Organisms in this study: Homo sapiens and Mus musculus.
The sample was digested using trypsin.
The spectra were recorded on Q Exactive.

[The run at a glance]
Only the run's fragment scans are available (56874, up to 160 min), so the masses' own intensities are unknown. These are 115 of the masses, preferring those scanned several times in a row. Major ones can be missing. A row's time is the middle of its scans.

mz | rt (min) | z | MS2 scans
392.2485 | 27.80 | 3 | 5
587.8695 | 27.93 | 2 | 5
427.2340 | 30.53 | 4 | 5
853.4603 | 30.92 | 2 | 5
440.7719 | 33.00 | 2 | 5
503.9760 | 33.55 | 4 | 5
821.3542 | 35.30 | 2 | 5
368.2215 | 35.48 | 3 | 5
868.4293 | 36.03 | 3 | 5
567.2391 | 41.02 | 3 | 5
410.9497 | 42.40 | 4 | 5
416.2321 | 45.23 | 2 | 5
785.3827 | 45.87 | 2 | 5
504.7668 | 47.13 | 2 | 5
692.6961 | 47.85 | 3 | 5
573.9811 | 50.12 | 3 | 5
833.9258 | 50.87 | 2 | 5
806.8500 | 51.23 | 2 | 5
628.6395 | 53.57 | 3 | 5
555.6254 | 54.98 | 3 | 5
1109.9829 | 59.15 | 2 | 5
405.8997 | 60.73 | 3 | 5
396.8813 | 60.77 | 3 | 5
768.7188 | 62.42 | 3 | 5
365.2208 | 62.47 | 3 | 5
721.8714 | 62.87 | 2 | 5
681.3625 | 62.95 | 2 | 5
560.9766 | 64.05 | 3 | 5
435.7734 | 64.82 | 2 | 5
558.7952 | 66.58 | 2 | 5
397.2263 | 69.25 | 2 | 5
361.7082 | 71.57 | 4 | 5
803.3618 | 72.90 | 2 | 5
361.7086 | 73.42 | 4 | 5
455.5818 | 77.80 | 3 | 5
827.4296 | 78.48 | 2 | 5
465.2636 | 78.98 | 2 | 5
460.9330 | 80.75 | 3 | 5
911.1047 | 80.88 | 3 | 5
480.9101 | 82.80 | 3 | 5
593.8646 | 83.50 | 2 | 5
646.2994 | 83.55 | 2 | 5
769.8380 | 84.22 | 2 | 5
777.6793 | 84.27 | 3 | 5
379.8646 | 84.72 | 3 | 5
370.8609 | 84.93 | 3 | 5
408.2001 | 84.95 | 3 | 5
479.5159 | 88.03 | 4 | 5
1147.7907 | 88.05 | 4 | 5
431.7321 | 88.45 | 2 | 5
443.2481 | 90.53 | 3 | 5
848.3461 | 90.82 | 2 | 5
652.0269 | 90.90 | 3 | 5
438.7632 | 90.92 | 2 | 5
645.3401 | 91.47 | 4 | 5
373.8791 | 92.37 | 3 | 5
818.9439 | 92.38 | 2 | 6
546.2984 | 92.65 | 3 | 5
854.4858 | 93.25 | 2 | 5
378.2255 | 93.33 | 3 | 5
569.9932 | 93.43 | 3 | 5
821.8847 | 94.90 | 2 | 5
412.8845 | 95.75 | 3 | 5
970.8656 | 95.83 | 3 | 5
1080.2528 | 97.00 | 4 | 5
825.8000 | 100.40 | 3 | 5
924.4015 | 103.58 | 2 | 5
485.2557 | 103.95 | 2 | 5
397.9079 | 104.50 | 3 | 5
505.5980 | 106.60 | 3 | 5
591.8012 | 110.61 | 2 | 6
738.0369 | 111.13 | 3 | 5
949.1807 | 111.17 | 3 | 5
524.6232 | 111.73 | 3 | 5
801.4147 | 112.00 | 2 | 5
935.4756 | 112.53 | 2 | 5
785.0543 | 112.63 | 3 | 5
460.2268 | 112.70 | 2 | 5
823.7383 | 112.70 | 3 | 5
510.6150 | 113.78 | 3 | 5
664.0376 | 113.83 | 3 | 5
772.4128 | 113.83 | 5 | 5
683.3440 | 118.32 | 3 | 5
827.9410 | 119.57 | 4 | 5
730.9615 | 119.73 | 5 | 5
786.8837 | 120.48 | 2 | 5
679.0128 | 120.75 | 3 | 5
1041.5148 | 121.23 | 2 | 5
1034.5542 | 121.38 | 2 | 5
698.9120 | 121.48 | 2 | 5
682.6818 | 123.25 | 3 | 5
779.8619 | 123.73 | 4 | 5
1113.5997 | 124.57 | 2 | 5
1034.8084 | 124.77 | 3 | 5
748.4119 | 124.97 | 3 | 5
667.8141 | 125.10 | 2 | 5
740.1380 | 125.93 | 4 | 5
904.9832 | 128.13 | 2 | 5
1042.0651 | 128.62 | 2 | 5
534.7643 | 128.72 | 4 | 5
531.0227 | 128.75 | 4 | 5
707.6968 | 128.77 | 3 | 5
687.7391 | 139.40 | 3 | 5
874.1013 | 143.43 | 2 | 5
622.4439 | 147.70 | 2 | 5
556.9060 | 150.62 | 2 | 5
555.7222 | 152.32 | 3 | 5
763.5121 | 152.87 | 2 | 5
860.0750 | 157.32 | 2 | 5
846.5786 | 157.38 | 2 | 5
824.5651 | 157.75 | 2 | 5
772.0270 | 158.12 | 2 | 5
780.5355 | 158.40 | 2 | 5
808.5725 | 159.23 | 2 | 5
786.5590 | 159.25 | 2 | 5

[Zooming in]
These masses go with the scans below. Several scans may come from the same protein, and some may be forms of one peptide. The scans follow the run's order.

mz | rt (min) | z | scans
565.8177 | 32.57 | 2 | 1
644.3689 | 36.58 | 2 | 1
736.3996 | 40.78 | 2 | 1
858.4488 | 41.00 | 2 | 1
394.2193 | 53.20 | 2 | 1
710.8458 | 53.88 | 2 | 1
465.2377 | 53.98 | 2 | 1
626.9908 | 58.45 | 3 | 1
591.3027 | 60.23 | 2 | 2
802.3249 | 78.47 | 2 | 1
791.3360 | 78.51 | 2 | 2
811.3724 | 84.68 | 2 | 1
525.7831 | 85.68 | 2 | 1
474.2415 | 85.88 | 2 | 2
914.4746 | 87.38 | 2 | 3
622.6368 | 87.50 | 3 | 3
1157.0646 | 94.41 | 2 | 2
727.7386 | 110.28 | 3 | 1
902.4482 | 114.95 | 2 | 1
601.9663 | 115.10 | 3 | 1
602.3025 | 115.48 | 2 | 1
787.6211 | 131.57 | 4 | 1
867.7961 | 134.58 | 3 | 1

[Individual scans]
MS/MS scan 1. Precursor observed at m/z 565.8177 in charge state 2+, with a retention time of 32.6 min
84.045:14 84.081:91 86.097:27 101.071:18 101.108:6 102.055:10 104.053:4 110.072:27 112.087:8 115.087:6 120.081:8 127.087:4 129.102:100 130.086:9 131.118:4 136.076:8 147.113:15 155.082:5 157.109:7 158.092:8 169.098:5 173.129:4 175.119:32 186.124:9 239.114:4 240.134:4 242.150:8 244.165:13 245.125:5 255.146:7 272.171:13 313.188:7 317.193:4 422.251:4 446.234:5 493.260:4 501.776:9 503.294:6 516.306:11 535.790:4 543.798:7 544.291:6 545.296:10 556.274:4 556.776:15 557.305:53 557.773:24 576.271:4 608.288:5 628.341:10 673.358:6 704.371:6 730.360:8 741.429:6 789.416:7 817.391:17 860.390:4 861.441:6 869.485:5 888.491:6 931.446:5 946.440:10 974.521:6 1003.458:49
Fragment ions:
| m/z | ion |
|---|---|
| 175.12 | y1+ +R |
| 503.29 | y4+ +IQS |
| 861.44 | y7+ +TQE |
| 974.52 | y8+ +L |
| 628.34 | b5+ |
| 741.43 | b6+ +I |
| 869.49 | b7+ +Q |
| 157.11 | y1-H2O+ |
| 158.09 | y1-NH3+ |
| 245.13 | y2-NH3+ |
| 557.31 | precursor-NH3++ |
| 84.05 | imm(E-H2O) |
| 86.10 | imm(L/I) |
| 101.07 | imm(Q) |
| 102.06 | imm(E) |
| 112.09 | imm(R-NH3) |
Ranking: {"RLTQEIQSR": "99%"}

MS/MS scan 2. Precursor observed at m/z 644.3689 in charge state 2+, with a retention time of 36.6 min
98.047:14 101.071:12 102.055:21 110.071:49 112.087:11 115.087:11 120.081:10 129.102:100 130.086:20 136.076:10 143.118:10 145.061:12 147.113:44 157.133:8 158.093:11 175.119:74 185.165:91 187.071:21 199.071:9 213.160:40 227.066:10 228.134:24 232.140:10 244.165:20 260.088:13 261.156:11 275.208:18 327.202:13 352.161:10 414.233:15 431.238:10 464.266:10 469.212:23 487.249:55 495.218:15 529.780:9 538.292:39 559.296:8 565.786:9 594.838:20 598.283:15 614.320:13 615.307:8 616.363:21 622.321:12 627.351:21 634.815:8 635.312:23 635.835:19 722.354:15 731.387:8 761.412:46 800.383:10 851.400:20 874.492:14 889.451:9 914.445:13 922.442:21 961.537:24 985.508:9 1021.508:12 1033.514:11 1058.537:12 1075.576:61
Fragment ions:
| m/z | ion |
|---|---|
| 147.11 | y1+ +K |
| 275.21 | y2+ +K |
| 761.41 | y6+ |
| 874.49 | y7+ +L |
| 961.54 | y8+ +S |
| 1075.58 | y9+ +N |
| 538.29 | y9++ |
| 594.84 | y10++ +L |
| 213.16 | b2+ +VL |
| 327.20 | b3+ +N |
| 414.23 | b4+ +S |
| 129.10 | y1-H2O+ |
| 130.09 | y1-NH3+ |
| 1058.54 | y9-NH3+ |
| 529.78 | y9-NH3++ |
| 185.17 | a2+ |
| 101.07 | imm(Q) |
| 102.06 | imm(E) |
Ranking: {"VLNSLTQQEKK": "99%"}

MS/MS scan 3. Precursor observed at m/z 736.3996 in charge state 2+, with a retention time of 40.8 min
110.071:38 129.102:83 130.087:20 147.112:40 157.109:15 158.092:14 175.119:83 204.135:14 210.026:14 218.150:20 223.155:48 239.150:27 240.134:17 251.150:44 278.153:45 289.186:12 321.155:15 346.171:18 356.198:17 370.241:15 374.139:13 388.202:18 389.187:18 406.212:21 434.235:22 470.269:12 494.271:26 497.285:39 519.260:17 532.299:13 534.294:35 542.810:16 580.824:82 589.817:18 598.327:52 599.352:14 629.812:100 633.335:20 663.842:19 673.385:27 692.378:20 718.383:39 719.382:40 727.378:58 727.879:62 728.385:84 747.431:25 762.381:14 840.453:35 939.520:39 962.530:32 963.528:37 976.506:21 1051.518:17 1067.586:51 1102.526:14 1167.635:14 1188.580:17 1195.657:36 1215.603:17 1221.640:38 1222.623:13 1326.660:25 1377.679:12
Fragment ions:
| m/z | ion |
|---|---|
| 147.11 | y1+ +K |
| 218.15 | y2+ +A |
| 289.19 | y3+ +A |
| 1221.64 | y11+ |
| 251.15 | b2+ +HI |
| 129.10 | y1-H2O+ |
| 130.09 | y1-NH3+ |
| 434.24 | y4-H2O+ |
| 534.29 | y5-NH3+ |
| 389.19 | y7-NH3++ |
| 223.16 | a2+ |
| 727.88 | precursor-NH3++ |
| 110.07 | imm(H) |
| 728.39 | precursor-NH3++ iso1 |
Ranking: {"HIAVEKDQVYAAK": "90%"}
Another precursor seems to contribute: RKPDTIEVQQMK (2+), giving y2+ 278.15, y3+ 406.21, b4+ 497.29, b5+ 598.33, y5+ 633.34, y6+ 762.38, b7+ 840.45, b8+ 939.52, y8+ 976.51, b9+ 1067.59

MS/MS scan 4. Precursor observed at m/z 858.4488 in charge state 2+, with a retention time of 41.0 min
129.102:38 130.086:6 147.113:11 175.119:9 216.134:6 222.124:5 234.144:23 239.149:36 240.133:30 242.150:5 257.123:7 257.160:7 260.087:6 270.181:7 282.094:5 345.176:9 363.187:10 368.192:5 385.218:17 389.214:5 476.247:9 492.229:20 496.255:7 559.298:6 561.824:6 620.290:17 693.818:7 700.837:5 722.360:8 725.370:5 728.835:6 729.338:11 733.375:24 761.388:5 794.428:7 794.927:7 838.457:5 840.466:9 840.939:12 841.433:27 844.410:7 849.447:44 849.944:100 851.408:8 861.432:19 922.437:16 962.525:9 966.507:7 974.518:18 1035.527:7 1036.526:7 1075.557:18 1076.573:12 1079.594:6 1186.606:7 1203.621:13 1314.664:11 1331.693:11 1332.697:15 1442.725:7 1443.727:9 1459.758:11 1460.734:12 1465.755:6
Fragment ions:
| m/z | ion |
|---|---|
| 147.11 | y1+ +K |
| 234.14 | y2+ +S |
| 363.19 | y3+ +E |
| 492.23 | y4+ +E |
| 620.29 | y5+ +Q |
| 733.38 | y6+ +L |
| 861.43 | y7+ +Q |
| 974.52 | y8+ +L |
| 1075.56 | y9+ +T |
| 1203.62 | y10+ +Q |
| 1331.69 | y11+ +Q |
| 1459.76 | y12+ +Q |
| 794.43 | y13++ +K |
| 257.16 | b2+ +QK |
| 385.22 | b3+ +Q |
| 129.10 | y1-H2O+ |
| 130.09 | y1-NH3+ |
| 216.13 | y2-H2O+ |
| 345.18 | y3-H2O+ |
| 844.41 | y7-NH3+ |
| 1186.61 | y10-NH3+ |
| 1314.66 | y11-NH3+ |
| 1442.73 | y12-NH3+ |
| 239.15 | b2-H2O+ |
| 240.13 | b2-NH3+ |
| 368.19 | b3-NH3+ |
| 496.26 | b4-NH3+ |
| 725.37 | b6-NH3+ |
| 966.51 | b8-NH3+ |
| 1079.59 | b9-NH3+ |
| 849.45 | precursor-H2O++ |
| 849.94 | precursor-NH3++ |
| 242.15 | int(LQ) |
| 257.12 | int(QQ) |
| 794.93 | y13++ iso1 |
| 1332.70 | y11+ iso1 |
| 1443.73 | y12-NH3+ iso1 |
Ranking: {"QKQQQTLQLQEESK": "99%"}

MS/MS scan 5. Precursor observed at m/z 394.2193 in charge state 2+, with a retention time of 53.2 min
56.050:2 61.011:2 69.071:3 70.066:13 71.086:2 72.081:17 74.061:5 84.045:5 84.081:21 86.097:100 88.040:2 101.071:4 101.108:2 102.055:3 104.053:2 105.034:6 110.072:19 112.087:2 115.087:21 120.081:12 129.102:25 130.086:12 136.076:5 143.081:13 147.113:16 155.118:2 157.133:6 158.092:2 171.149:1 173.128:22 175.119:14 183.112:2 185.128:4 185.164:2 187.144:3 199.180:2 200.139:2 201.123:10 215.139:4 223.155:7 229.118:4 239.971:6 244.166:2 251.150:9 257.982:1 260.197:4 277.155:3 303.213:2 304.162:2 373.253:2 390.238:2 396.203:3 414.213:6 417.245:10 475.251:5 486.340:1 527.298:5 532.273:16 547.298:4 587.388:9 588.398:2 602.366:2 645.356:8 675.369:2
Fragment ions:
| m/z | ion |
|---|---|
| 175.12 | y1+ +R |
| 304.16 | y2+ +E |
| 417.25 | y3+ +L |
| 532.27 | y4+ +D |
| 645.36 | y5+ +L |
| 143.08 | b2+ +AA |
| 158.09 | y1-NH3+ |
| 115.09 | a2+ |
| 84.05 | imm(E-H2O) |
| 86.10 | imm(L/I) |
| 88.04 | imm(D) |
| 102.06 | imm(E) |
| 112.09 | imm(R-NH3) |
Ranking: {"AALDLER": "98%"}

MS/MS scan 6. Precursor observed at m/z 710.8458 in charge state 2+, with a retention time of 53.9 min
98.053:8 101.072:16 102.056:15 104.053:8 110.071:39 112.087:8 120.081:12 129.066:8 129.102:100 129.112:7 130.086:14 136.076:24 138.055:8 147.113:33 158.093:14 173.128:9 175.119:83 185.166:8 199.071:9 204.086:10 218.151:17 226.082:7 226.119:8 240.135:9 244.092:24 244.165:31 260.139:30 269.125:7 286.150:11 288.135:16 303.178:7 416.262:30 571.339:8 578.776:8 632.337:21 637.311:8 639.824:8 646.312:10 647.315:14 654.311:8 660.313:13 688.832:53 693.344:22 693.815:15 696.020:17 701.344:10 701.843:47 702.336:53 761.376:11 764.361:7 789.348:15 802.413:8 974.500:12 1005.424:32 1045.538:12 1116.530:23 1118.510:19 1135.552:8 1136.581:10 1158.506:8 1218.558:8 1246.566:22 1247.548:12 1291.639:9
Fragment ions:
| m/z | ion |
|---|---|
| 175.12 | y1+ +R |
| 303.18 | y2+ +Q |
| 416.26 | y3+ +L |
| 632.34 | y5+ +SE |
| 761.38 | y6+ +E |
| 288.14 | b2+ +TW |
| 660.31 | b5+ +SRE |
| 789.35 | b6+ +E |
| 1005.42 | b8+ +SE |
| 1118.51 | b9+ +L |
| 1246.57 | b10+ +Q |
| 158.09 | y1-NH3+ |
| 286.15 | y2-NH3+ |
| 1116.53 | y9-NH3+ |
| 260.14 | a2+ |
| 701.84 | precursor-H2O++ |
| 702.34 | precursor-NH3++ |
| 101.07 | imm(Q) |
| 102.06 | imm(E) |
| 112.09 | imm(R-NH3) |
Ranking: {"TWSREESELQR": "99%"}

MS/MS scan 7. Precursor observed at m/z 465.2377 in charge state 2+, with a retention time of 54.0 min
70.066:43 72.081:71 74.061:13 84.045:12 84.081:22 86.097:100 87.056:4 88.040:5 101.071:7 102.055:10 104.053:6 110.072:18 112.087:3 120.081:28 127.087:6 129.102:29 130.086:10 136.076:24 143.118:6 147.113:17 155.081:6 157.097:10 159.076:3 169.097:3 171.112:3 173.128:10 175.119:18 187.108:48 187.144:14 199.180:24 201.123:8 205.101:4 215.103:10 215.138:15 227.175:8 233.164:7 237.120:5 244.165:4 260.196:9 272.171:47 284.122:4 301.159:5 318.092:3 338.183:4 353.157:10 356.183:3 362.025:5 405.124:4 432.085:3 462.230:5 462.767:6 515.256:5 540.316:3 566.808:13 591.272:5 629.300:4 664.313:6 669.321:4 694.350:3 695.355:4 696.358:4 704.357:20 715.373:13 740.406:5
Fragment ions:
| m/z | ion |
|---|---|
| 175.12 | y1+ +R |
| 272.17 | y2+ +P |
| 515.26 | y4+ +QD |
| 715.37 | y6+ +SL |
| 215.10 | b2+ +DV |
| 284.12 | b3-H2O+ |
| 88.04 | a1+ |
| 187.11 | a2+ |
| 173.13 | int(SL-CO) |
| 201.12 | int(SL) |
| 70.07 | imm(P) |
| 72.08 | imm(V) |
| 84.05 | imm(Q-NH3) |
| 86.10 | imm(L/I) |
| 101.07 | imm(Q) |
| 112.09 | imm(R-NH3) |
Ranking: {"DVSLQDPR": "90%"}

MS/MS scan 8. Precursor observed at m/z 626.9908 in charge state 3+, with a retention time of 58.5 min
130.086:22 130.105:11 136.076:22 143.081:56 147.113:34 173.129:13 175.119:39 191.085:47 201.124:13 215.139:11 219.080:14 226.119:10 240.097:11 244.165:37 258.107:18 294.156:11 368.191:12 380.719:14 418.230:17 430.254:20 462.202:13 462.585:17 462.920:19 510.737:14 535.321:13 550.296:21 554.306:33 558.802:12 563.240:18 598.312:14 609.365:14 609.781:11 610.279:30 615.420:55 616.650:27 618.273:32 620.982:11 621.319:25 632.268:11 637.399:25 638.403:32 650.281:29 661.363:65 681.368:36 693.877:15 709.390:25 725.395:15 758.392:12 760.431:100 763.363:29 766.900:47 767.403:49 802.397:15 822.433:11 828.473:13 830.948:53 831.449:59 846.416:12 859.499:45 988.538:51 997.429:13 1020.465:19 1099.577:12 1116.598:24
Fragment ions:
| m/z | ion |
|---|---|
| 147.11 | y1+ +K |
| 418.23 | y4+ +PSS |
| 661.36 | y6+ +SR |
| 760.43 | y7+ +V |
| 380.72 | y7++ |
| 859.50 | y8+ +V |
| 430.25 | y8++ |
| 988.54 | y9+ +E |
| 1116.60 | y10+ +Q |
| 558.80 | y10++ |
| 709.39 | y13++ +TSI |
| 766.90 | y14++ +D |
| 830.95 | y15++ +K |
| 219.08 | b2+ +SM |
| 462.20 | b4+ +KD |
| 650.28 | b6+ +TS |
| 763.36 | b7+ +I |
| 1020.47 | b9+ +QE |
| 510.74 | b9++ |
| 130.09 | y1-NH3+ |
| 1099.58 | y10-NH3+ |
| 550.30 | y10-NH3++ |
| 758.39 | y14-NH3++ |
| 822.43 | y15-NH3++ |
| 632.27 | b6-H2O+ |
| 191.09 | a2+ |
| 620.98 | precursor-H2O+++ |
| 621.32 | precursor-NH3+++ |
| 173.13 | int(SI-CO) |
| 201.12 | int(SI) |
| 240.10 | int(QE-H2O) |
| 258.11 | int(QE) |
| 767.40 | y14++ iso1 |
| 831.45 | y15++ iso1 |
Ranking: {"SMKDTSIQEVVSRPSSK": "99%"}

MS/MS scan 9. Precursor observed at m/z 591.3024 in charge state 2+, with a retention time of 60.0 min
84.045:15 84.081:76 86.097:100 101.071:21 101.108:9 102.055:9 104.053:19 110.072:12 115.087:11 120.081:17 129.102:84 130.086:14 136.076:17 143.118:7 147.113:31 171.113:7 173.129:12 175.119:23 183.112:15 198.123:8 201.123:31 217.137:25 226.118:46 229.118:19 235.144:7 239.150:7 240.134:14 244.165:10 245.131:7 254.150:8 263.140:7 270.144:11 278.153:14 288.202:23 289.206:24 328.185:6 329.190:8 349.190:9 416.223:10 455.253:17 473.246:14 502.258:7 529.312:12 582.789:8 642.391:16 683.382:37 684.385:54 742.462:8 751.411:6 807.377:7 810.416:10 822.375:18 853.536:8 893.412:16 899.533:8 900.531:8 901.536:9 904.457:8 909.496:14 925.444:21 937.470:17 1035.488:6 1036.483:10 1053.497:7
Fragment ions:
| m/z | ion |
|---|---|
| 147.11 | y1+ +K |
| 751.41 | y6+ |
| 937.47 | y8+ +GE |
| 245.13 | b2+ +MI |
| 1035.49 | b9+ |
| 129.10 | y1-H2O+ |
| 130.09 | y1-NH3+ |
| 217.14 | a2+ |
| 582.79 | precursor-NH3++ |
| 84.05 | imm(E-H2O) |
| 84.08 | imm(K-NH3) |
| 86.10 | imm(L/I) |
| 101.11 | imm(K) |
| 102.06 | imm(E) |
| 104.05 | imm(M) |
| 120.08 | imm(F) |
Ranking: {"MIGEFVSDRK": "90%"}

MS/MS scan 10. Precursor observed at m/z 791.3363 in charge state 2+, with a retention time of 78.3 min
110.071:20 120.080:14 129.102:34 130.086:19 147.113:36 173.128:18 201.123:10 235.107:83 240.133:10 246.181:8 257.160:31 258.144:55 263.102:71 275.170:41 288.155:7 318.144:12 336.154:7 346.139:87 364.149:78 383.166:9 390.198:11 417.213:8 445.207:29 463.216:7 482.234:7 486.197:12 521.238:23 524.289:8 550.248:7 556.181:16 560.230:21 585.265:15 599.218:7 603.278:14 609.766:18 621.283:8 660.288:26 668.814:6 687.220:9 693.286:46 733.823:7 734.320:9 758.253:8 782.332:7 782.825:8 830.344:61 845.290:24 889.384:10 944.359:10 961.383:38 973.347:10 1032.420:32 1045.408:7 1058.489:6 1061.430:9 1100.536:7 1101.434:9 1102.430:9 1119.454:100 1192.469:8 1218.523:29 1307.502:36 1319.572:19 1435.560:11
Fragment ions:
| m/z | ion |
|---|---|
| 147.11 | y1+ +K |
| 275.17 | y2+ +Q |
| 390.20 | y3+ +D |
| 521.24 | y4+ +M |
| 693.29 | y6+ +GD |
| 830.34 | y7+ +H |
| 961.38 | y8+ +M |
| 1032.42 | y9+ +A |
| 1119.45 | y10+ +S |
| 560.23 | y10++ |
| 1218.52 | y11+ +V |
| 609.77 | y11++ |
| 1319.57 | y12+ +T |
| 660.29 | y12++ |
| 733.82 | y13++ +F |
| 263.10 | b2+ +DF |
| 364.15 | b3+ +T |
| 463.22 | b4+ +V |
| 550.25 | b5+ +S |
| 621.28 | b6+ +A |
| 889.38 | b8+ +MH |
| 1061.43 | b10+ +GD |
| 1192.47 | b11+ +M |
| 1307.50 | b12+ +D |
| 1435.56 | b13+ +Q |
| 129.10 | y1-H2O+ |
| 130.09 | y1-NH3+ |
| 257.16 | y2-H2O+ |
| 258.14 | y2-NH3+ |
| 944.36 | y8-NH3+ |
| 1101.43 | y10-H2O+ |
| 1102.43 | y10-NH3+ |
| 346.14 | b3-H2O+ |
| 445.21 | b4-H2O+ |
| 603.28 | b6-H2O+ |
| 734.32 | b7-H2O+ |
| 235.11 | a2+ |
| 336.15 | a3+ |
| 782.33 | precursor-H2O++ |
| 782.83 | precursor-NH3++ |
| 173.13 | int(TV-CO) |
| 201.12 | int(TV) |
| 288.16 | int(TVS) |
| 110.07 | imm(H) |
| 120.08 | imm(F) |
Ranking: {"DFTVSAMHGDMDQK": "99%"}

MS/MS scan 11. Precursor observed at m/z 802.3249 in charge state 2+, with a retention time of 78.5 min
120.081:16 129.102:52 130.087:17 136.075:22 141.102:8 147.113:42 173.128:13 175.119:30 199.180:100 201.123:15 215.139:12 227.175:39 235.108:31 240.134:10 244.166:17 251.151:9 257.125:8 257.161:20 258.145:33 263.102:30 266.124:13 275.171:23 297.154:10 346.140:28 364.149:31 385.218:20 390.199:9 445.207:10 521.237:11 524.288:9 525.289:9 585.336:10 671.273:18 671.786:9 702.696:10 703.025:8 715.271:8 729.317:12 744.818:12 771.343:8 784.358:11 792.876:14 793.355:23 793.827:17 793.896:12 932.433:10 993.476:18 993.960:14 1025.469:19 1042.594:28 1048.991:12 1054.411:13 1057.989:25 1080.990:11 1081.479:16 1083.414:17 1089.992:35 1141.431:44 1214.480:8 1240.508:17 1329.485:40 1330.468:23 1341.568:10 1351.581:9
Relative to scan 10, this peptide measures about 21.98 Da heavier. Shared peaks include scan 10's b2+, b3+, y1+, y2+, y3+ and y4+. Shifted by that mass: that scan's b10+ to 1083.41, b12+ to 1329.49, y6+ to 715.27, y9+ to 1054.41, y10+ to 1141.43.
Fragment ions:
| m/z | ion |
|---|---|
| 147.11 | y1+ +K |
| 275.17 | y2+ +Q |
| 390.20 | y3+ +D |
| 521.24 | y4+ +M |
| 715.27 | y6+ +GD(+21.98) |
| 1054.41 | y9+ +AMH |
| 1141.43 | y10+ +S |
| 1240.51 | y11+ +V |
| 1341.57 | y12+ +T |
| 671.27 | y12++ |
| 744.82 | y13++ +F |
| 263.10 | b2+ +DF |
| 364.15 | b3+ +T |
| 1083.41 | b10+ |
| 1329.49 | b12+ +MD |
| 129.10 | y1-H2O+ |
| 130.09 | y1-NH3+ |
| 257.16 | y2-H2O+ |
| 258.15 | y2-NH3+ |
| 346.14 | b3-H2O+ |
| 445.21 | b4-H2O+ |
| 235.11 | a2+ |
| 793.83 | precursor-NH3++ |
| 120.08 | imm(F) |
Ranking: {"DFTVSAMHGDMDQK plus a sodium ion in place of a proton (+21.982 Da), site not determined": "90%"}

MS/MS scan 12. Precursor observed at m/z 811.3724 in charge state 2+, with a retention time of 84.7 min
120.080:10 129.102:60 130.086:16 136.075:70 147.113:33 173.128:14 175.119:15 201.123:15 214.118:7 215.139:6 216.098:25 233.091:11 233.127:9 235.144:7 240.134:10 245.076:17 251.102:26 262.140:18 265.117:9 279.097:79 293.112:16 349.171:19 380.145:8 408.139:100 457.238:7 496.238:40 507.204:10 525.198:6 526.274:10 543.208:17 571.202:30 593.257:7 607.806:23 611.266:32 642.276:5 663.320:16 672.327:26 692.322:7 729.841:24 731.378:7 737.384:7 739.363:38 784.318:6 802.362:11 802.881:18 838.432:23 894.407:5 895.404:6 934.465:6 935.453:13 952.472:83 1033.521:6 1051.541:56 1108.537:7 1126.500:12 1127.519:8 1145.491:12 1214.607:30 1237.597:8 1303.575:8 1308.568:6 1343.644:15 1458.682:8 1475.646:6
Fragment ions:
| m/z | ion |
|---|---|
| 147.11 | y1+ +K |
| 262.14 | y2+ +D |
| 349.17 | y3+ +S |
| 496.24 | y4+ +F |
| 611.27 | y5+ +D |
| 739.36 | y6+ +K |
| 838.43 | y7+ +V |
| 952.47 | y8+ +N |
| 1051.54 | y9+ +V |
| 526.27 | y9++ |
| 1214.61 | y10+ +Y |
| 607.81 | y10++ |
| 1343.64 | y11+ +E |
| 672.33 | y11++ |
| 1458.68 | y12+ +D |
| 729.84 | y12++ |
| 279.10 | b2+ +YD |
| 408.14 | b3+ +E |
| 571.20 | b4+ +Y |
| 784.32 | b6+ +VN |
| 1126.50 | b9+ +VKD |
| 129.10 | y1-H2O+ |
| 130.09 | y1-NH3+ |
| 593.26 | y5-H2O+ |
| 934.47 | y8-H2O+ |
| 935.45 | y8-NH3+ |
| 1033.52 | y9-H2O+ |
| 663.32 | y11-H2O++ |
| 251.10 | a2+ |
| 380.15 | a3+ |
| 543.21 | a4+ |
| 802.36 | precursor-H2O++ |
| 214.12 | int(VN) |
| 245.08 | int(DE) |
| 265.12 | int(EY-CO) |
| 293.11 | int(EY) |
| 457.24 | int(NVKD) |
| 120.08 | imm(F) |
| 136.08 | imm(Y) |
Ranking: {"YDEYVNVKDFSDK": "99%"}

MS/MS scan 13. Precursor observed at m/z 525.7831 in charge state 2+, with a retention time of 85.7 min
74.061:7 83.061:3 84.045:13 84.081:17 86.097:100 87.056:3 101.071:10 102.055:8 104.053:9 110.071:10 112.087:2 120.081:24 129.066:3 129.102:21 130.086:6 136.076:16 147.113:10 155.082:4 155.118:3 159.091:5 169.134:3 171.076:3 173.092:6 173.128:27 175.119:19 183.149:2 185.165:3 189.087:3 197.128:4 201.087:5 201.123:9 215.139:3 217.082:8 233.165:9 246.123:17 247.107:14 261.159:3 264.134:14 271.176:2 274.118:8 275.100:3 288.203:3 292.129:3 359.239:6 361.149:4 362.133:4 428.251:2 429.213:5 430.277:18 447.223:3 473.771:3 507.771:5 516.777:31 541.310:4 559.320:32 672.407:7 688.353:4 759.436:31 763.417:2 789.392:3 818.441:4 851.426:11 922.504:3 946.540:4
Fragment ions:
| m/z | ion |
|---|---|
| 175.12 | y1+ +R |
| 288.20 | y2+ +L |
| 359.24 | y3+ +A |
| 430.28 | y4+ +A |
| 559.32 | y5+ +E |
| 672.41 | y6+ +I |
| 759.44 | y7+ +S |
| 922.50 | y8+ +Y |
| 292.13 | b2+ +QY |
| 271.18 | y2-NH3+ |
| 541.31 | y5-H2O+ |
| 274.12 | b2-H2O+ |
| 275.10 | b2-NH3+ |
| 361.15 | b3-H2O+ |
| 362.13 | b3-NH3+ |
| 101.07 | a1+ |
| 264.13 | a2+ |
| 516.78 | precursor-H2O++ |
| 173.09 | int(EA-CO) |
| 173.13 | int(SI-CO) |
| 201.09 | int(EA) |
| 201.12 | int(SI) |
| 84.05 | imm(E-H2O) |
| 86.10 | imm(L/I) |
| 102.06 | imm(E) |
| 112.09 | imm(R-NH3) |
| 136.08 | imm(Y) |
Ranking: {"QYSIEAALR": "99%"}

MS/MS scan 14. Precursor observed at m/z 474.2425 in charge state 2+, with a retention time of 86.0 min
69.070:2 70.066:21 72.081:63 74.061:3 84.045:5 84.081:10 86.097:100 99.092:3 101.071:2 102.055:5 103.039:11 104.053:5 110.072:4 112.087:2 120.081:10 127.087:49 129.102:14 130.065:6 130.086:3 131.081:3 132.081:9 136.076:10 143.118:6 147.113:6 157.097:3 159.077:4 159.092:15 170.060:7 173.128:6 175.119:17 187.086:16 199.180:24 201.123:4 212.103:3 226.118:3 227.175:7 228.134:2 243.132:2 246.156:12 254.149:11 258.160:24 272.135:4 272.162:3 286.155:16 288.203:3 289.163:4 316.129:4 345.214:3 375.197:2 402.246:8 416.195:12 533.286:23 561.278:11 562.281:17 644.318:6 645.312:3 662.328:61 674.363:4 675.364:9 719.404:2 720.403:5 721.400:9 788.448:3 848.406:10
Fragment ions:
| m/z | ion |
|---|---|
| 175.12 | y1+ +R |
| 289.16 | y2+ +N |
| 402.25 | y3+ +L |
| 533.29 | y4+ +M |
| 662.33 | y5+ +E |
| 848.41 | y6+ +W |
| 286.16 | b2+ +VW |
| 272.14 | y2-NH3+ |
| 644.32 | y5-H2O+ |
| 416.20 | y6-NH3++ |
| 258.16 | a2+ |
| 228.13 | int(LN) |
| 316.13 | int(WE) |
| 72.08 | imm(V) |
| 84.05 | imm(E-H2O) |
| 86.10 | imm(L/I) |
| 102.06 | imm(E) |
| 104.05 | imm(M) |
| 112.09 | imm(R-NH3) |
| 159.09 | imm(W) |
Ranking: {"VWEMLNR": "99%"}
Another precursor seems to contribute: ASLIWEAR (2+), giving b2+ 159.08, y2+ 246.16, b3+ 272.16, y3+ 375.20, y4+ 561.28, y5+ 674.36

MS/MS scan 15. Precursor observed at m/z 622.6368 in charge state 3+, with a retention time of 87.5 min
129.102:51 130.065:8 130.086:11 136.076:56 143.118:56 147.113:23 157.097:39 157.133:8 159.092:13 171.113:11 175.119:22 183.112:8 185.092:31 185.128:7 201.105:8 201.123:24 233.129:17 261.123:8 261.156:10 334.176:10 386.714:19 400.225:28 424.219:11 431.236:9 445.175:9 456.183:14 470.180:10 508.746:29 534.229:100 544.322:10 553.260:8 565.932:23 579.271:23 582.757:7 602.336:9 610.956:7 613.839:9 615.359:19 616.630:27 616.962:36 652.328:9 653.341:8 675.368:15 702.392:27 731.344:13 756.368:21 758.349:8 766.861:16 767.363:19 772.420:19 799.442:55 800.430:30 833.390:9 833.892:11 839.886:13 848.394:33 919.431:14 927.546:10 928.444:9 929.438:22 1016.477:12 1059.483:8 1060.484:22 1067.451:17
Fragment ions:
| m/z | ion |
|---|---|
| 175.12 | y1+ +R |
| 431.24 | y3+ +QQ |
| 544.32 | y4+ +I |
| 615.36 | y5+ +A |
| 702.39 | y6+ +S |
| 799.44 | y7+ +P |
| 400.23 | y7++ |
| 927.55 | y8+ +K |
| 731.34 | y12++ |
| 766.86 | y13++ +A |
| 848.39 | y14++ +Y |
| 565.93 | y14+++ |
| 171.11 | b2+ +GI |
| 334.18 | b3+ +Y |
| 1067.45 | b9+ |
| 534.23 | b9++ |
| 582.76 | b10++ +P |
| 758.35 | y13-NH3++ |
| 839.89 | y14-NH3++ |
| 143.12 | a2+ |
| 616.63 | precursor-H2O+++ |
| 616.96 | precursor-NH3+++ |
| 157.10 | int(PS-CO) |
| 157.13 | int(AI-CO) |
| 185.09 | int(PS) |
| 185.13 | int(AI) |
| 136.08 | imm(Y) |
| 767.36 | y13++ iso1 |
Ranking: {"GIYAYGFEKPSAIQQR, carrying a potassium ion in place of a proton (+37.956 Da) at an undetermined site": "90%"}

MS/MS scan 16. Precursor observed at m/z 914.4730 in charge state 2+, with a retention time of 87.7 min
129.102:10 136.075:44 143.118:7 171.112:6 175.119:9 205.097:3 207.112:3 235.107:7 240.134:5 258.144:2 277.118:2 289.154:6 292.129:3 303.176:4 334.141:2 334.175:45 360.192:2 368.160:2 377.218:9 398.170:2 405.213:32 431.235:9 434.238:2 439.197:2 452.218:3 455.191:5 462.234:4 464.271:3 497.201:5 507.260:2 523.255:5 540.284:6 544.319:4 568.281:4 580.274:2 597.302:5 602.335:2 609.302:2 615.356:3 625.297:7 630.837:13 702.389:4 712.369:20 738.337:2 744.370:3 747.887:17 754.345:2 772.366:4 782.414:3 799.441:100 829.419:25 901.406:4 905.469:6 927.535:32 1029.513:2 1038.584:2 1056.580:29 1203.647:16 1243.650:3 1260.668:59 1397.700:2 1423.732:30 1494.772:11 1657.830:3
Relative to scan 15, the neutral mass is about 37.96 Da lighter. Recurring here: that scan's b3+, y1+, y3+, y4+, y5+, y6+, y7+ and y8+. Moved by the same mass, divided by the ion's charge: that scan's y12++ to 712.37, y13++ to 747.89, y14++ to 829.42.
Fragment ions:
| m/z | ion |
|---|---|
| 175.12 | y1+ +R |
| 303.18 | y2+ +Q |
| 431.24 | y3+ +Q |
| 544.32 | y4+ +I |
| 615.36 | y5+ +A |
| 702.39 | y6+ +S |
| 799.44 | y7+ +P |
| 927.54 | y8+ +K |
| 464.27 | y8++ |
| 1056.58 | y9+ +E |
| 1203.65 | y10+ +F |
| 1260.67 | y11+ +G |
| 630.84 | y11++ |
| 1423.73 | y12+ +Y |
| 712.37 | y12++ |
| 1494.77 | y13+ +A |
| 747.89 | y13++ |
| 1657.83 | y14+ +Y |
| 829.42 | y14++ |
| 171.11 | b2+ +GI |
| 334.18 | b3+ +Y |
| 405.21 | b4+ +A |
| 568.28 | b5+ +Y |
| 625.30 | b6+ +G |
| 772.37 | b7+ +F |
| 901.41 | b8+ +E |
| 1397.70 | b13+ |
| 782.41 | y7-NH3+ |
| 1243.65 | y11-NH3+ |
| 143.12 | a2+ |
| 377.22 | a4+ |
| 540.28 | a5+ |
| 597.30 | a6+ |
| 744.37 | a7+ |
| 905.47 | precursor-H2O++ |
| 205.10 | int(GF) |
| 207.11 | int(YA-CO) |
| 235.11 | int(YA) |
| 240.13 | int(EK-H2O) |
| 258.14 | int(EK) |
| 277.12 | int(FE) |
| 292.13 | int(AYG) |
| 334.14 | int(GFE) |
| 368.16 | int(YGF) |
| 398.17 | int(YAY) |
| 439.20 | int(AYGF) |
| 455.19 | int(YAYG) |
| 462.23 | int(GFEK) |
| 497.20 | int(YGFE) |
| 136.08 | imm(Y) |
Ranking: {"GIYAYGFEKPSAIQQR": "99%"}

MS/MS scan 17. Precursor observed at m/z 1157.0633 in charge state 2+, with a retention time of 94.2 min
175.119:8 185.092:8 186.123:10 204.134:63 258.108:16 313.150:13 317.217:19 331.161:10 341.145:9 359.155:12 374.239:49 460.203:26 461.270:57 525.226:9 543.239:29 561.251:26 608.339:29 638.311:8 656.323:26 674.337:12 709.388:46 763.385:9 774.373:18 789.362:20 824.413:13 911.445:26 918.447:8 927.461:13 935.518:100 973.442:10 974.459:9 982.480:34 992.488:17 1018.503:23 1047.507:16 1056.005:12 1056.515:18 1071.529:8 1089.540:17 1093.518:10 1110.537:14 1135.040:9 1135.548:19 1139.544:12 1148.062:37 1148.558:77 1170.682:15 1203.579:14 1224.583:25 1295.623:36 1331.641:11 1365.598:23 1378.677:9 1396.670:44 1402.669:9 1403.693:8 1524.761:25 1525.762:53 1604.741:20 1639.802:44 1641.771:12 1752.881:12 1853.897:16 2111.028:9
Fragment ions:
| m/z | ion |
|---|---|
| 204.13 | y2+ +GK |
| 317.22 | y3+ +I |
| 374.24 | y4+ +G |
| 461.27 | y5+ +S |
| 608.34 | y6+ +F |
| 709.39 | y7+ +T |
| 824.41 | y8+ +D |
| 911.45 | y9+ +S |
| 982.48 | y10+ +A |
| 1110.54 | y11+ +Q |
| 1224.58 | y12+ +N |
| 1295.62 | y13+ +A |
| 1396.67 | y14+ +T |
| 1524.76 | y15+ +K |
| 1639.80 | y16+ +D |
| 1752.88 | y17+ +I |
| 927.46 | y18++ +T |
| 2111.03 | y20+ +QE |
| 1056.01 | y20++ |
| 331.16 | b3+ +TTQ |
| 460.20 | b4+ +E |
| 561.25 | b5+ +T |
| 674.34 | b6+ +I |
| 789.36 | b7+ +D |
| 1018.50 | b9+ +KT |
| 1089.54 | b10+ +A |
| 1203.58 | b11+ +N |
| 1331.64 | b12+ +Q |
| 1402.67 | b13+ +A |
| 1604.74 | b15+ +SD |
| 186.12 | y2-H2O+ |
| 1093.52 | y11-NH3+ |
| 918.45 | y18-H2O++ |
| 1047.51 | y20-NH3++ |
| 185.09 | b2-H2O+ |
| 313.15 | b3-H2O+ |
| 543.24 | b5-H2O+ |
| 656.32 | b6-H2O+ |
| 1071.53 | b10-H2O+ |
| 1148.06 | precursor-H2O++ |
| 1148.56 | precursor-NH3++ |
| 258.11 | int(QE) |
| 341.15 | int(TQE-H2O) |
| 359.16 | int(TQE) |
| 1056.52 | y20++ iso1 |
Ranking: {"TTQETIDKTANQASDTFSGIGK": "99%"}

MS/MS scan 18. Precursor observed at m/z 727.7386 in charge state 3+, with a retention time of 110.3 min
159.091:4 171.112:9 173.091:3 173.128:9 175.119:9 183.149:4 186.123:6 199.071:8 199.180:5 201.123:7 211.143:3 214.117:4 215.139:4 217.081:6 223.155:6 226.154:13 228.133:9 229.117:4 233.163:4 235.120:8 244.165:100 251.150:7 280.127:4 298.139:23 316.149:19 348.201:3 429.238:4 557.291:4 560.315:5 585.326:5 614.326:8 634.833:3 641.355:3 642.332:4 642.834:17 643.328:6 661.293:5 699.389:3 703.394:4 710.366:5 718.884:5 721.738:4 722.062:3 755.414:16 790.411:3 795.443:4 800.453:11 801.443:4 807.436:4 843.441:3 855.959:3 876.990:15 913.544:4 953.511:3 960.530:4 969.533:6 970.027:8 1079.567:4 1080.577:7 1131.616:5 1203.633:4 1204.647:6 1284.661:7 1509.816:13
Fragment ions:
| m/z | ion |
|---|---|
| 244.17 | y2+ +PK |
| 800.45 | y8+ |
| 913.54 | y9+ +L |
| 703.39 | y13++ |
| 876.99 | y16++ +PHL |
| 217.08 | b2+ +ES |
| 316.15 | b3+ +V |
| 429.24 | b4+ +L |
| 1131.62 | b10+ |
| 634.83 | b11++ +H |
| 969.53 | b18++ |
| 226.15 | y2-H2O+ |
| 199.07 | b2-H2O+ |
| 298.14 | b3-H2O+ |
| 790.41 | b15-NH3++ |
| 960.53 | b18-H2O++ |
| 721.74 | precursor-H2O+++ |
| 722.06 | precursor-NH3+++ |
| 171.11 | int(GL) |
| 183.15 | int(LP-CO) |
| 201.12 | int(ID-CO) |
| 211.14 | int(LP) |
| 215.14 | int(LT) |
| 223.16 | int(HL-CO) |
| 228.13 | int(QV) |
| 229.12 | int(ID) |
| 235.12 | int(PH) |
| 251.15 | int(HL) |
| 348.20 | int(LPH) |
| 970.03 | b18++ iso1 |
Ranking: {"ESVLPHLQVQHLTGGLIDPK": "90%"}

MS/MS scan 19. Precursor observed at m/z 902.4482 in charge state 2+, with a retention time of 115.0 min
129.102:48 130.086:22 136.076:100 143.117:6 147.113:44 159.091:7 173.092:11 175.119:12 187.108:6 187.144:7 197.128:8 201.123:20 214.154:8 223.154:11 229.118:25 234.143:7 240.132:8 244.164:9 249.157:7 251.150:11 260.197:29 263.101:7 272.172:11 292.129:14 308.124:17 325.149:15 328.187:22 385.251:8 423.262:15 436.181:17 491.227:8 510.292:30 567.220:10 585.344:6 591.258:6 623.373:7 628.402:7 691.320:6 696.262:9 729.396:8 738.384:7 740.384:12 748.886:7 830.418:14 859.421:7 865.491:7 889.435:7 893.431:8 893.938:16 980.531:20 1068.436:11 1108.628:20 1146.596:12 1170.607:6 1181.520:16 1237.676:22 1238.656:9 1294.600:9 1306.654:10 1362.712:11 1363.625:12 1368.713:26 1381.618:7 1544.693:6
Fragment ions:
| m/z | ion |
|---|---|
| 147.11 | y1+ +K |
| 260.20 | y2+ +I |
| 423.26 | y3+ +Y |
| 510.29 | y4+ +S |
| 623.37 | y5+ +L |
| 865.49 | y7+ +EL |
| 980.53 | y8+ +D |
| 1108.63 | y9+ +K |
| 1237.68 | y10+ +E |
| 1368.71 | y11+ +M |
| 748.89 | y12++ +Q |
| 830.42 | y13++ +Y |
| 308.12 | b3+ +SGY |
| 436.18 | b4+ +Q |
| 567.22 | b5+ +M |
| 696.26 | b6+ +E |
| 1068.44 | b9+ +KDE |
| 1181.52 | b10+ +L |
| 591.26 | b10++ |
| 1294.60 | b11+ +L |
| 1381.62 | b12+ +S |
| 691.32 | b12++ |
| 1544.69 | b13+ +Y |
| 129.10 | y1-H2O+ |
| 130.09 | y1-NH3+ |
| 740.38 | y12-NH3++ |
| 1363.63 | b12-H2O+ |
| 893.43 | precursor-H2O++ |
| 893.94 | precursor-NH3++ |
| 201.12 | int(LS) |
| 292.13 | int(YQ) |
| 136.08 | imm(Y) |
Ranking: {"SGYQMEKDELLSYIK": "99%"}

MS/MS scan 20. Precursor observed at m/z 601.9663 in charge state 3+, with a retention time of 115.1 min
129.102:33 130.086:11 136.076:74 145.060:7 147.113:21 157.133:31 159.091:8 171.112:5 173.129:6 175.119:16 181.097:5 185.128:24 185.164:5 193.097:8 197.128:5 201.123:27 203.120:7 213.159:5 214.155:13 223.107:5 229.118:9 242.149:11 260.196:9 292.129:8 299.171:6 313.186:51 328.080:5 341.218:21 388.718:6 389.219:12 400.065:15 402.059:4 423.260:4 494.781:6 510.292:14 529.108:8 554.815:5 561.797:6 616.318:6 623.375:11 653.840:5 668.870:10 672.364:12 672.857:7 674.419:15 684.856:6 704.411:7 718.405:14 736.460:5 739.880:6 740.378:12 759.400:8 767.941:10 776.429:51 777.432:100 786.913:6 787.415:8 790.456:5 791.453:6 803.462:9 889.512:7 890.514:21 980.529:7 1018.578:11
Same neutral mass as scan 19, in a different charge state and at about the same time. Shared peaks include that scan's y1+, y2+, y3+, y4+, y5+ and y8+.
Fragment ions:
| m/z | ion |
|---|---|
| 147.11 | y1+ +K |
| 260.20 | y2+ +I |
| 423.26 | y3+ +Y |
| 510.29 | y4+ +S |
| 623.38 | y5+ +L |
| 736.46 | y6+ +L |
| 980.53 | y8+ +DE |
| 554.82 | y9++ +K |
| 684.86 | y11++ +ME |
| 145.06 | b2+ +SG |
| 129.10 | y1-H2O+ |
| 130.09 | y1-NH3+ |
| 739.88 | y12-H2O++ |
| 740.38 | y12-NH3++ |
| 136.08 | imm(Y) |
Ranking: {"SGYQMEKDELLSYIK": "99%"}

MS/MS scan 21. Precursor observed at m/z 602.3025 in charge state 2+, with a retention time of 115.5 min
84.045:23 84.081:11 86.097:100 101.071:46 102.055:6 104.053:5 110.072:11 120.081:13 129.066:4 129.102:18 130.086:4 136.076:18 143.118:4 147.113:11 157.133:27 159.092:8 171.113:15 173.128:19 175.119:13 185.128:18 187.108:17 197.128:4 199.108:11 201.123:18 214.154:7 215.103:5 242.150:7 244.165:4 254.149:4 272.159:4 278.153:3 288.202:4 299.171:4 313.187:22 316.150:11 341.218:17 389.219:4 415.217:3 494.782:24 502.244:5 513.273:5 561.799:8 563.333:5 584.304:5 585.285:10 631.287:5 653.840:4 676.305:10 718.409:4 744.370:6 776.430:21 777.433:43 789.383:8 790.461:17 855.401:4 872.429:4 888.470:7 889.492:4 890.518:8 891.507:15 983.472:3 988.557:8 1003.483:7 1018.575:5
Fragment ions:
| m/z | ion |
|---|---|
| 175.12 | y1+ +R |
| 789.38 | y6+ |
| 1003.48 | y8+ +DV |
| 502.24 | y8++ |
| 201.12 | b2+ +SI |
| 316.15 | b3+ +D |
| 415.22 | b4+ +V |
| 173.13 | a2+ |
| 84.05 | imm(E-H2O) |
| 84.08 | imm(K-NH3) |
| 86.10 | imm(L/I) |
| 101.07 | imm(Q) |
| 102.06 | imm(E) |
Ranking: {"SIDVNKQDER": "90%"}

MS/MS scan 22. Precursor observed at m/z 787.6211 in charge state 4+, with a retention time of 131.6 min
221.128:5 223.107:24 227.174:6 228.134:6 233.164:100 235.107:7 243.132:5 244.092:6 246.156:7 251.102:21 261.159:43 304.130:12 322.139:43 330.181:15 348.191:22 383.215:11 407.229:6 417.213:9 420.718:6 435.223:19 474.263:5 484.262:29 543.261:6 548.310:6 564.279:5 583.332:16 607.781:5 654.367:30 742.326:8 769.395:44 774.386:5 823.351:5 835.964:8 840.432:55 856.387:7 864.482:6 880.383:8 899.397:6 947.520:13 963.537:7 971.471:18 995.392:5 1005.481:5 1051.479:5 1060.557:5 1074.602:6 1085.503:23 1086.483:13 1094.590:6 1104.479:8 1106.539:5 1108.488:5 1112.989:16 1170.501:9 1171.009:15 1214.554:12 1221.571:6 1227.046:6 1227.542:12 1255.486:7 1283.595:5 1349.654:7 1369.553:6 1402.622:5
Fragment ions:
| m/z | ion |
|---|---|
| 246.16 | y2+ +AR |
| 383.22 | y3+ +H |
| 484.26 | y4+ +T |
| 583.33 | y5+ +V |
| 654.37 | y6+ +A |
| 769.40 | y7+ +D |
| 840.43 | y8+ +A |
| 420.72 | y8++ |
| 971.47 | y9+ +M |
| 543.26 | y10++ +N |
| 1214.55 | y11+ +E |
| 607.78 | y11++ |
| 1402.62 | y13+ +GM |
| 1112.99 | y21++ |
| 742.33 | y21+++ |
| 1170.50 | y22++ +D |
| 1227.05 | y23++ +I |
| 1283.60 | y24++ +L |
| 261.16 | b2+ +FL |
| 348.19 | b3+ +S |
| 1104.48 | y21-NH3++ |
| 330.18 | b3-H2O+ |
| 564.28 | b5-H2O+ |
| 233.16 | a2+ |
| 223.11 | int(SY-CO) |
| 227.17 | int(LI) |
| 235.11 | int(YA) |
| 244.09 | int(EN) |
| 251.10 | int(SY) |
| 304.13 | int(SYA-H2O) |
| 322.14 | int(SYA) |
| 435.22 | int(LSYA) |
| 1171.01 | y22++ iso1 |
| 1227.54 | y23++ iso1 |
Ranking: {"FLSYALIDPTHEGTAEGMENMADAVTHAR": "99%"}

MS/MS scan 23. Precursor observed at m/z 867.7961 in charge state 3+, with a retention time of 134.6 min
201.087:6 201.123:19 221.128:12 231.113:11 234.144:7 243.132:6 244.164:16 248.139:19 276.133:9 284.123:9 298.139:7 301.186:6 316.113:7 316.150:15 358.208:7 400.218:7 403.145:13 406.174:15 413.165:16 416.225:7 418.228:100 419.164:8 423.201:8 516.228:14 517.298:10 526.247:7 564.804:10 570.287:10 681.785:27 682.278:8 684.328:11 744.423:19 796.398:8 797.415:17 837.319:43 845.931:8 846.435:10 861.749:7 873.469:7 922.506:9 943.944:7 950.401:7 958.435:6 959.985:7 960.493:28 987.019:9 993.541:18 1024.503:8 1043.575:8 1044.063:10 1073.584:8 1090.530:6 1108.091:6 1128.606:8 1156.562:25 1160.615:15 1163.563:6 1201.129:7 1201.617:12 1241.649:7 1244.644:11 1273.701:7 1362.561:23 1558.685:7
Fragment ions:
| m/z | ion |
|---|---|
| 234.14 | y2+ +SK |
| 418.23 | y4+ +PS |
| 517.30 | y5+ +V |
| 744.42 | y8+ +GGL |
| 873.47 | y9+ +E |
| 960.49 | y10+ +S |
| 1073.58 | y11+ +L |
| 1160.62 | y12+ +S |
| 1273.70 | y13+ +L |
| 922.51 | y18++ |
| 987.02 | y19++ +E |
| 1043.58 | y20++ +L |
| 1108.09 | y21++ +E |
| 1201.13 | y23++ +DA |
| 1244.64 | y24++ +S |
| 201.12 | b2+ +IS |
| 316.15 | b3+ +D |
| 516.23 | b5+ +AE |
| 958.44 | b9+ |
| 400.22 | y4-H2O+ |
| 298.14 | b3-H2O+ |
| 316.11 | int(DAE) |
| 403.15 | int(SDAE) |
Ranking: {"ISDAELEAELEKLSLSEGGLVPSSK": "90%"}

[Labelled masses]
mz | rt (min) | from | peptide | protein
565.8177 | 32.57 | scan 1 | RLTQEIQSR | EVPL
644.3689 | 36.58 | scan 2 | VLNSLTQQEKK | GBF1
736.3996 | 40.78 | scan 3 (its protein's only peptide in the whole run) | HIAVEKDQVYAAK | TDRD7 (rests on one peptide)
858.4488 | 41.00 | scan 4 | QKQQQTLQLQEESK | EVPL
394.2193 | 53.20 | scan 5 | AALDLER | EVPL
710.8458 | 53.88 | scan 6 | TWSREESELQR | EVPL
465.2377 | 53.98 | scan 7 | DVSLQDPR | MAP4K2
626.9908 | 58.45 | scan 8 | SMKDTSIQEVVSRPSSK | MAP7D3
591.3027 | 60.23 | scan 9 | MIGEFVSDRK | GBF1
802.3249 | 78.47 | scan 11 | DFTVSAMHGDMDQK with a sodium ion in place of a proton (+21.982 Da); the site is not settled | EIF4A1
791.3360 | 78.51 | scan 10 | DFTVSAMHGDMDQK | EIF4A1
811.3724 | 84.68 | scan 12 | YDEYVNVKDFSDK | PDCD6IP
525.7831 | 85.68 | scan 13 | QYSIEAALR | EVPL
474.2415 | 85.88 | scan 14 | VWEMLNR | EVPL
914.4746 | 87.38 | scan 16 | GIYAYGFEKPSAIQQR | EIF4A1 (or a close relative)
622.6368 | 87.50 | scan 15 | GIYAYGFEKPSAIQQR + a potassium ion in place of a proton (+37.956 Da) (site open) | EIF4A1 (or a close relative)
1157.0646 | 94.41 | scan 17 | TTQETIDKTANQASDTFSGIGK | ADIRF
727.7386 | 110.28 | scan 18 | ESVLPHLQVQHLTGGLIDPK | EVPL
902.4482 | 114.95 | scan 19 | SGYQMEKDELLSYIK | TRNT1
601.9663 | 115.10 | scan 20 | SGYQMEKDELLSYIK | TRNT1
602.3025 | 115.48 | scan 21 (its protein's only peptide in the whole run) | SIDVNKQDER | Pdzd2 (rests on one peptide)
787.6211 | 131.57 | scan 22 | FLSYALIDPTHEGTAEGMENMADAVTHAR | GBF1
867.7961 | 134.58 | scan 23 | ISDAELEAELEKLSLSEGGLVPSSK | CHMP7

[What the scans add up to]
- Scans 1, 4, 5, 6, 13, 14 and 18: 7 peptides of Envoplakin (EVPL, Q92817). These scans cover residues 633-639, 792-800, 1539-1545, 1573-1583, 1605-1618, 1746-1754 and 1929-1948 of its 2033 residues.
- Scans 2, 9 and 22: 3 peptides of Golgi-specific brefeldin A-resistance guanine nucleotide exchange factor 1 (GBF1, Q92538). These scans cover residues 92-120, 597-607 and 751-760 of its 1860 residues.
- Scans 10, 11, 15 and 16: 2 peptides of Eukaryotic initiation factor 4A-I (EIF4A1, P60842). These scans cover residues 46-61 and 296-309 of its 406 residues. 1 of the peptides could also come from a close relative.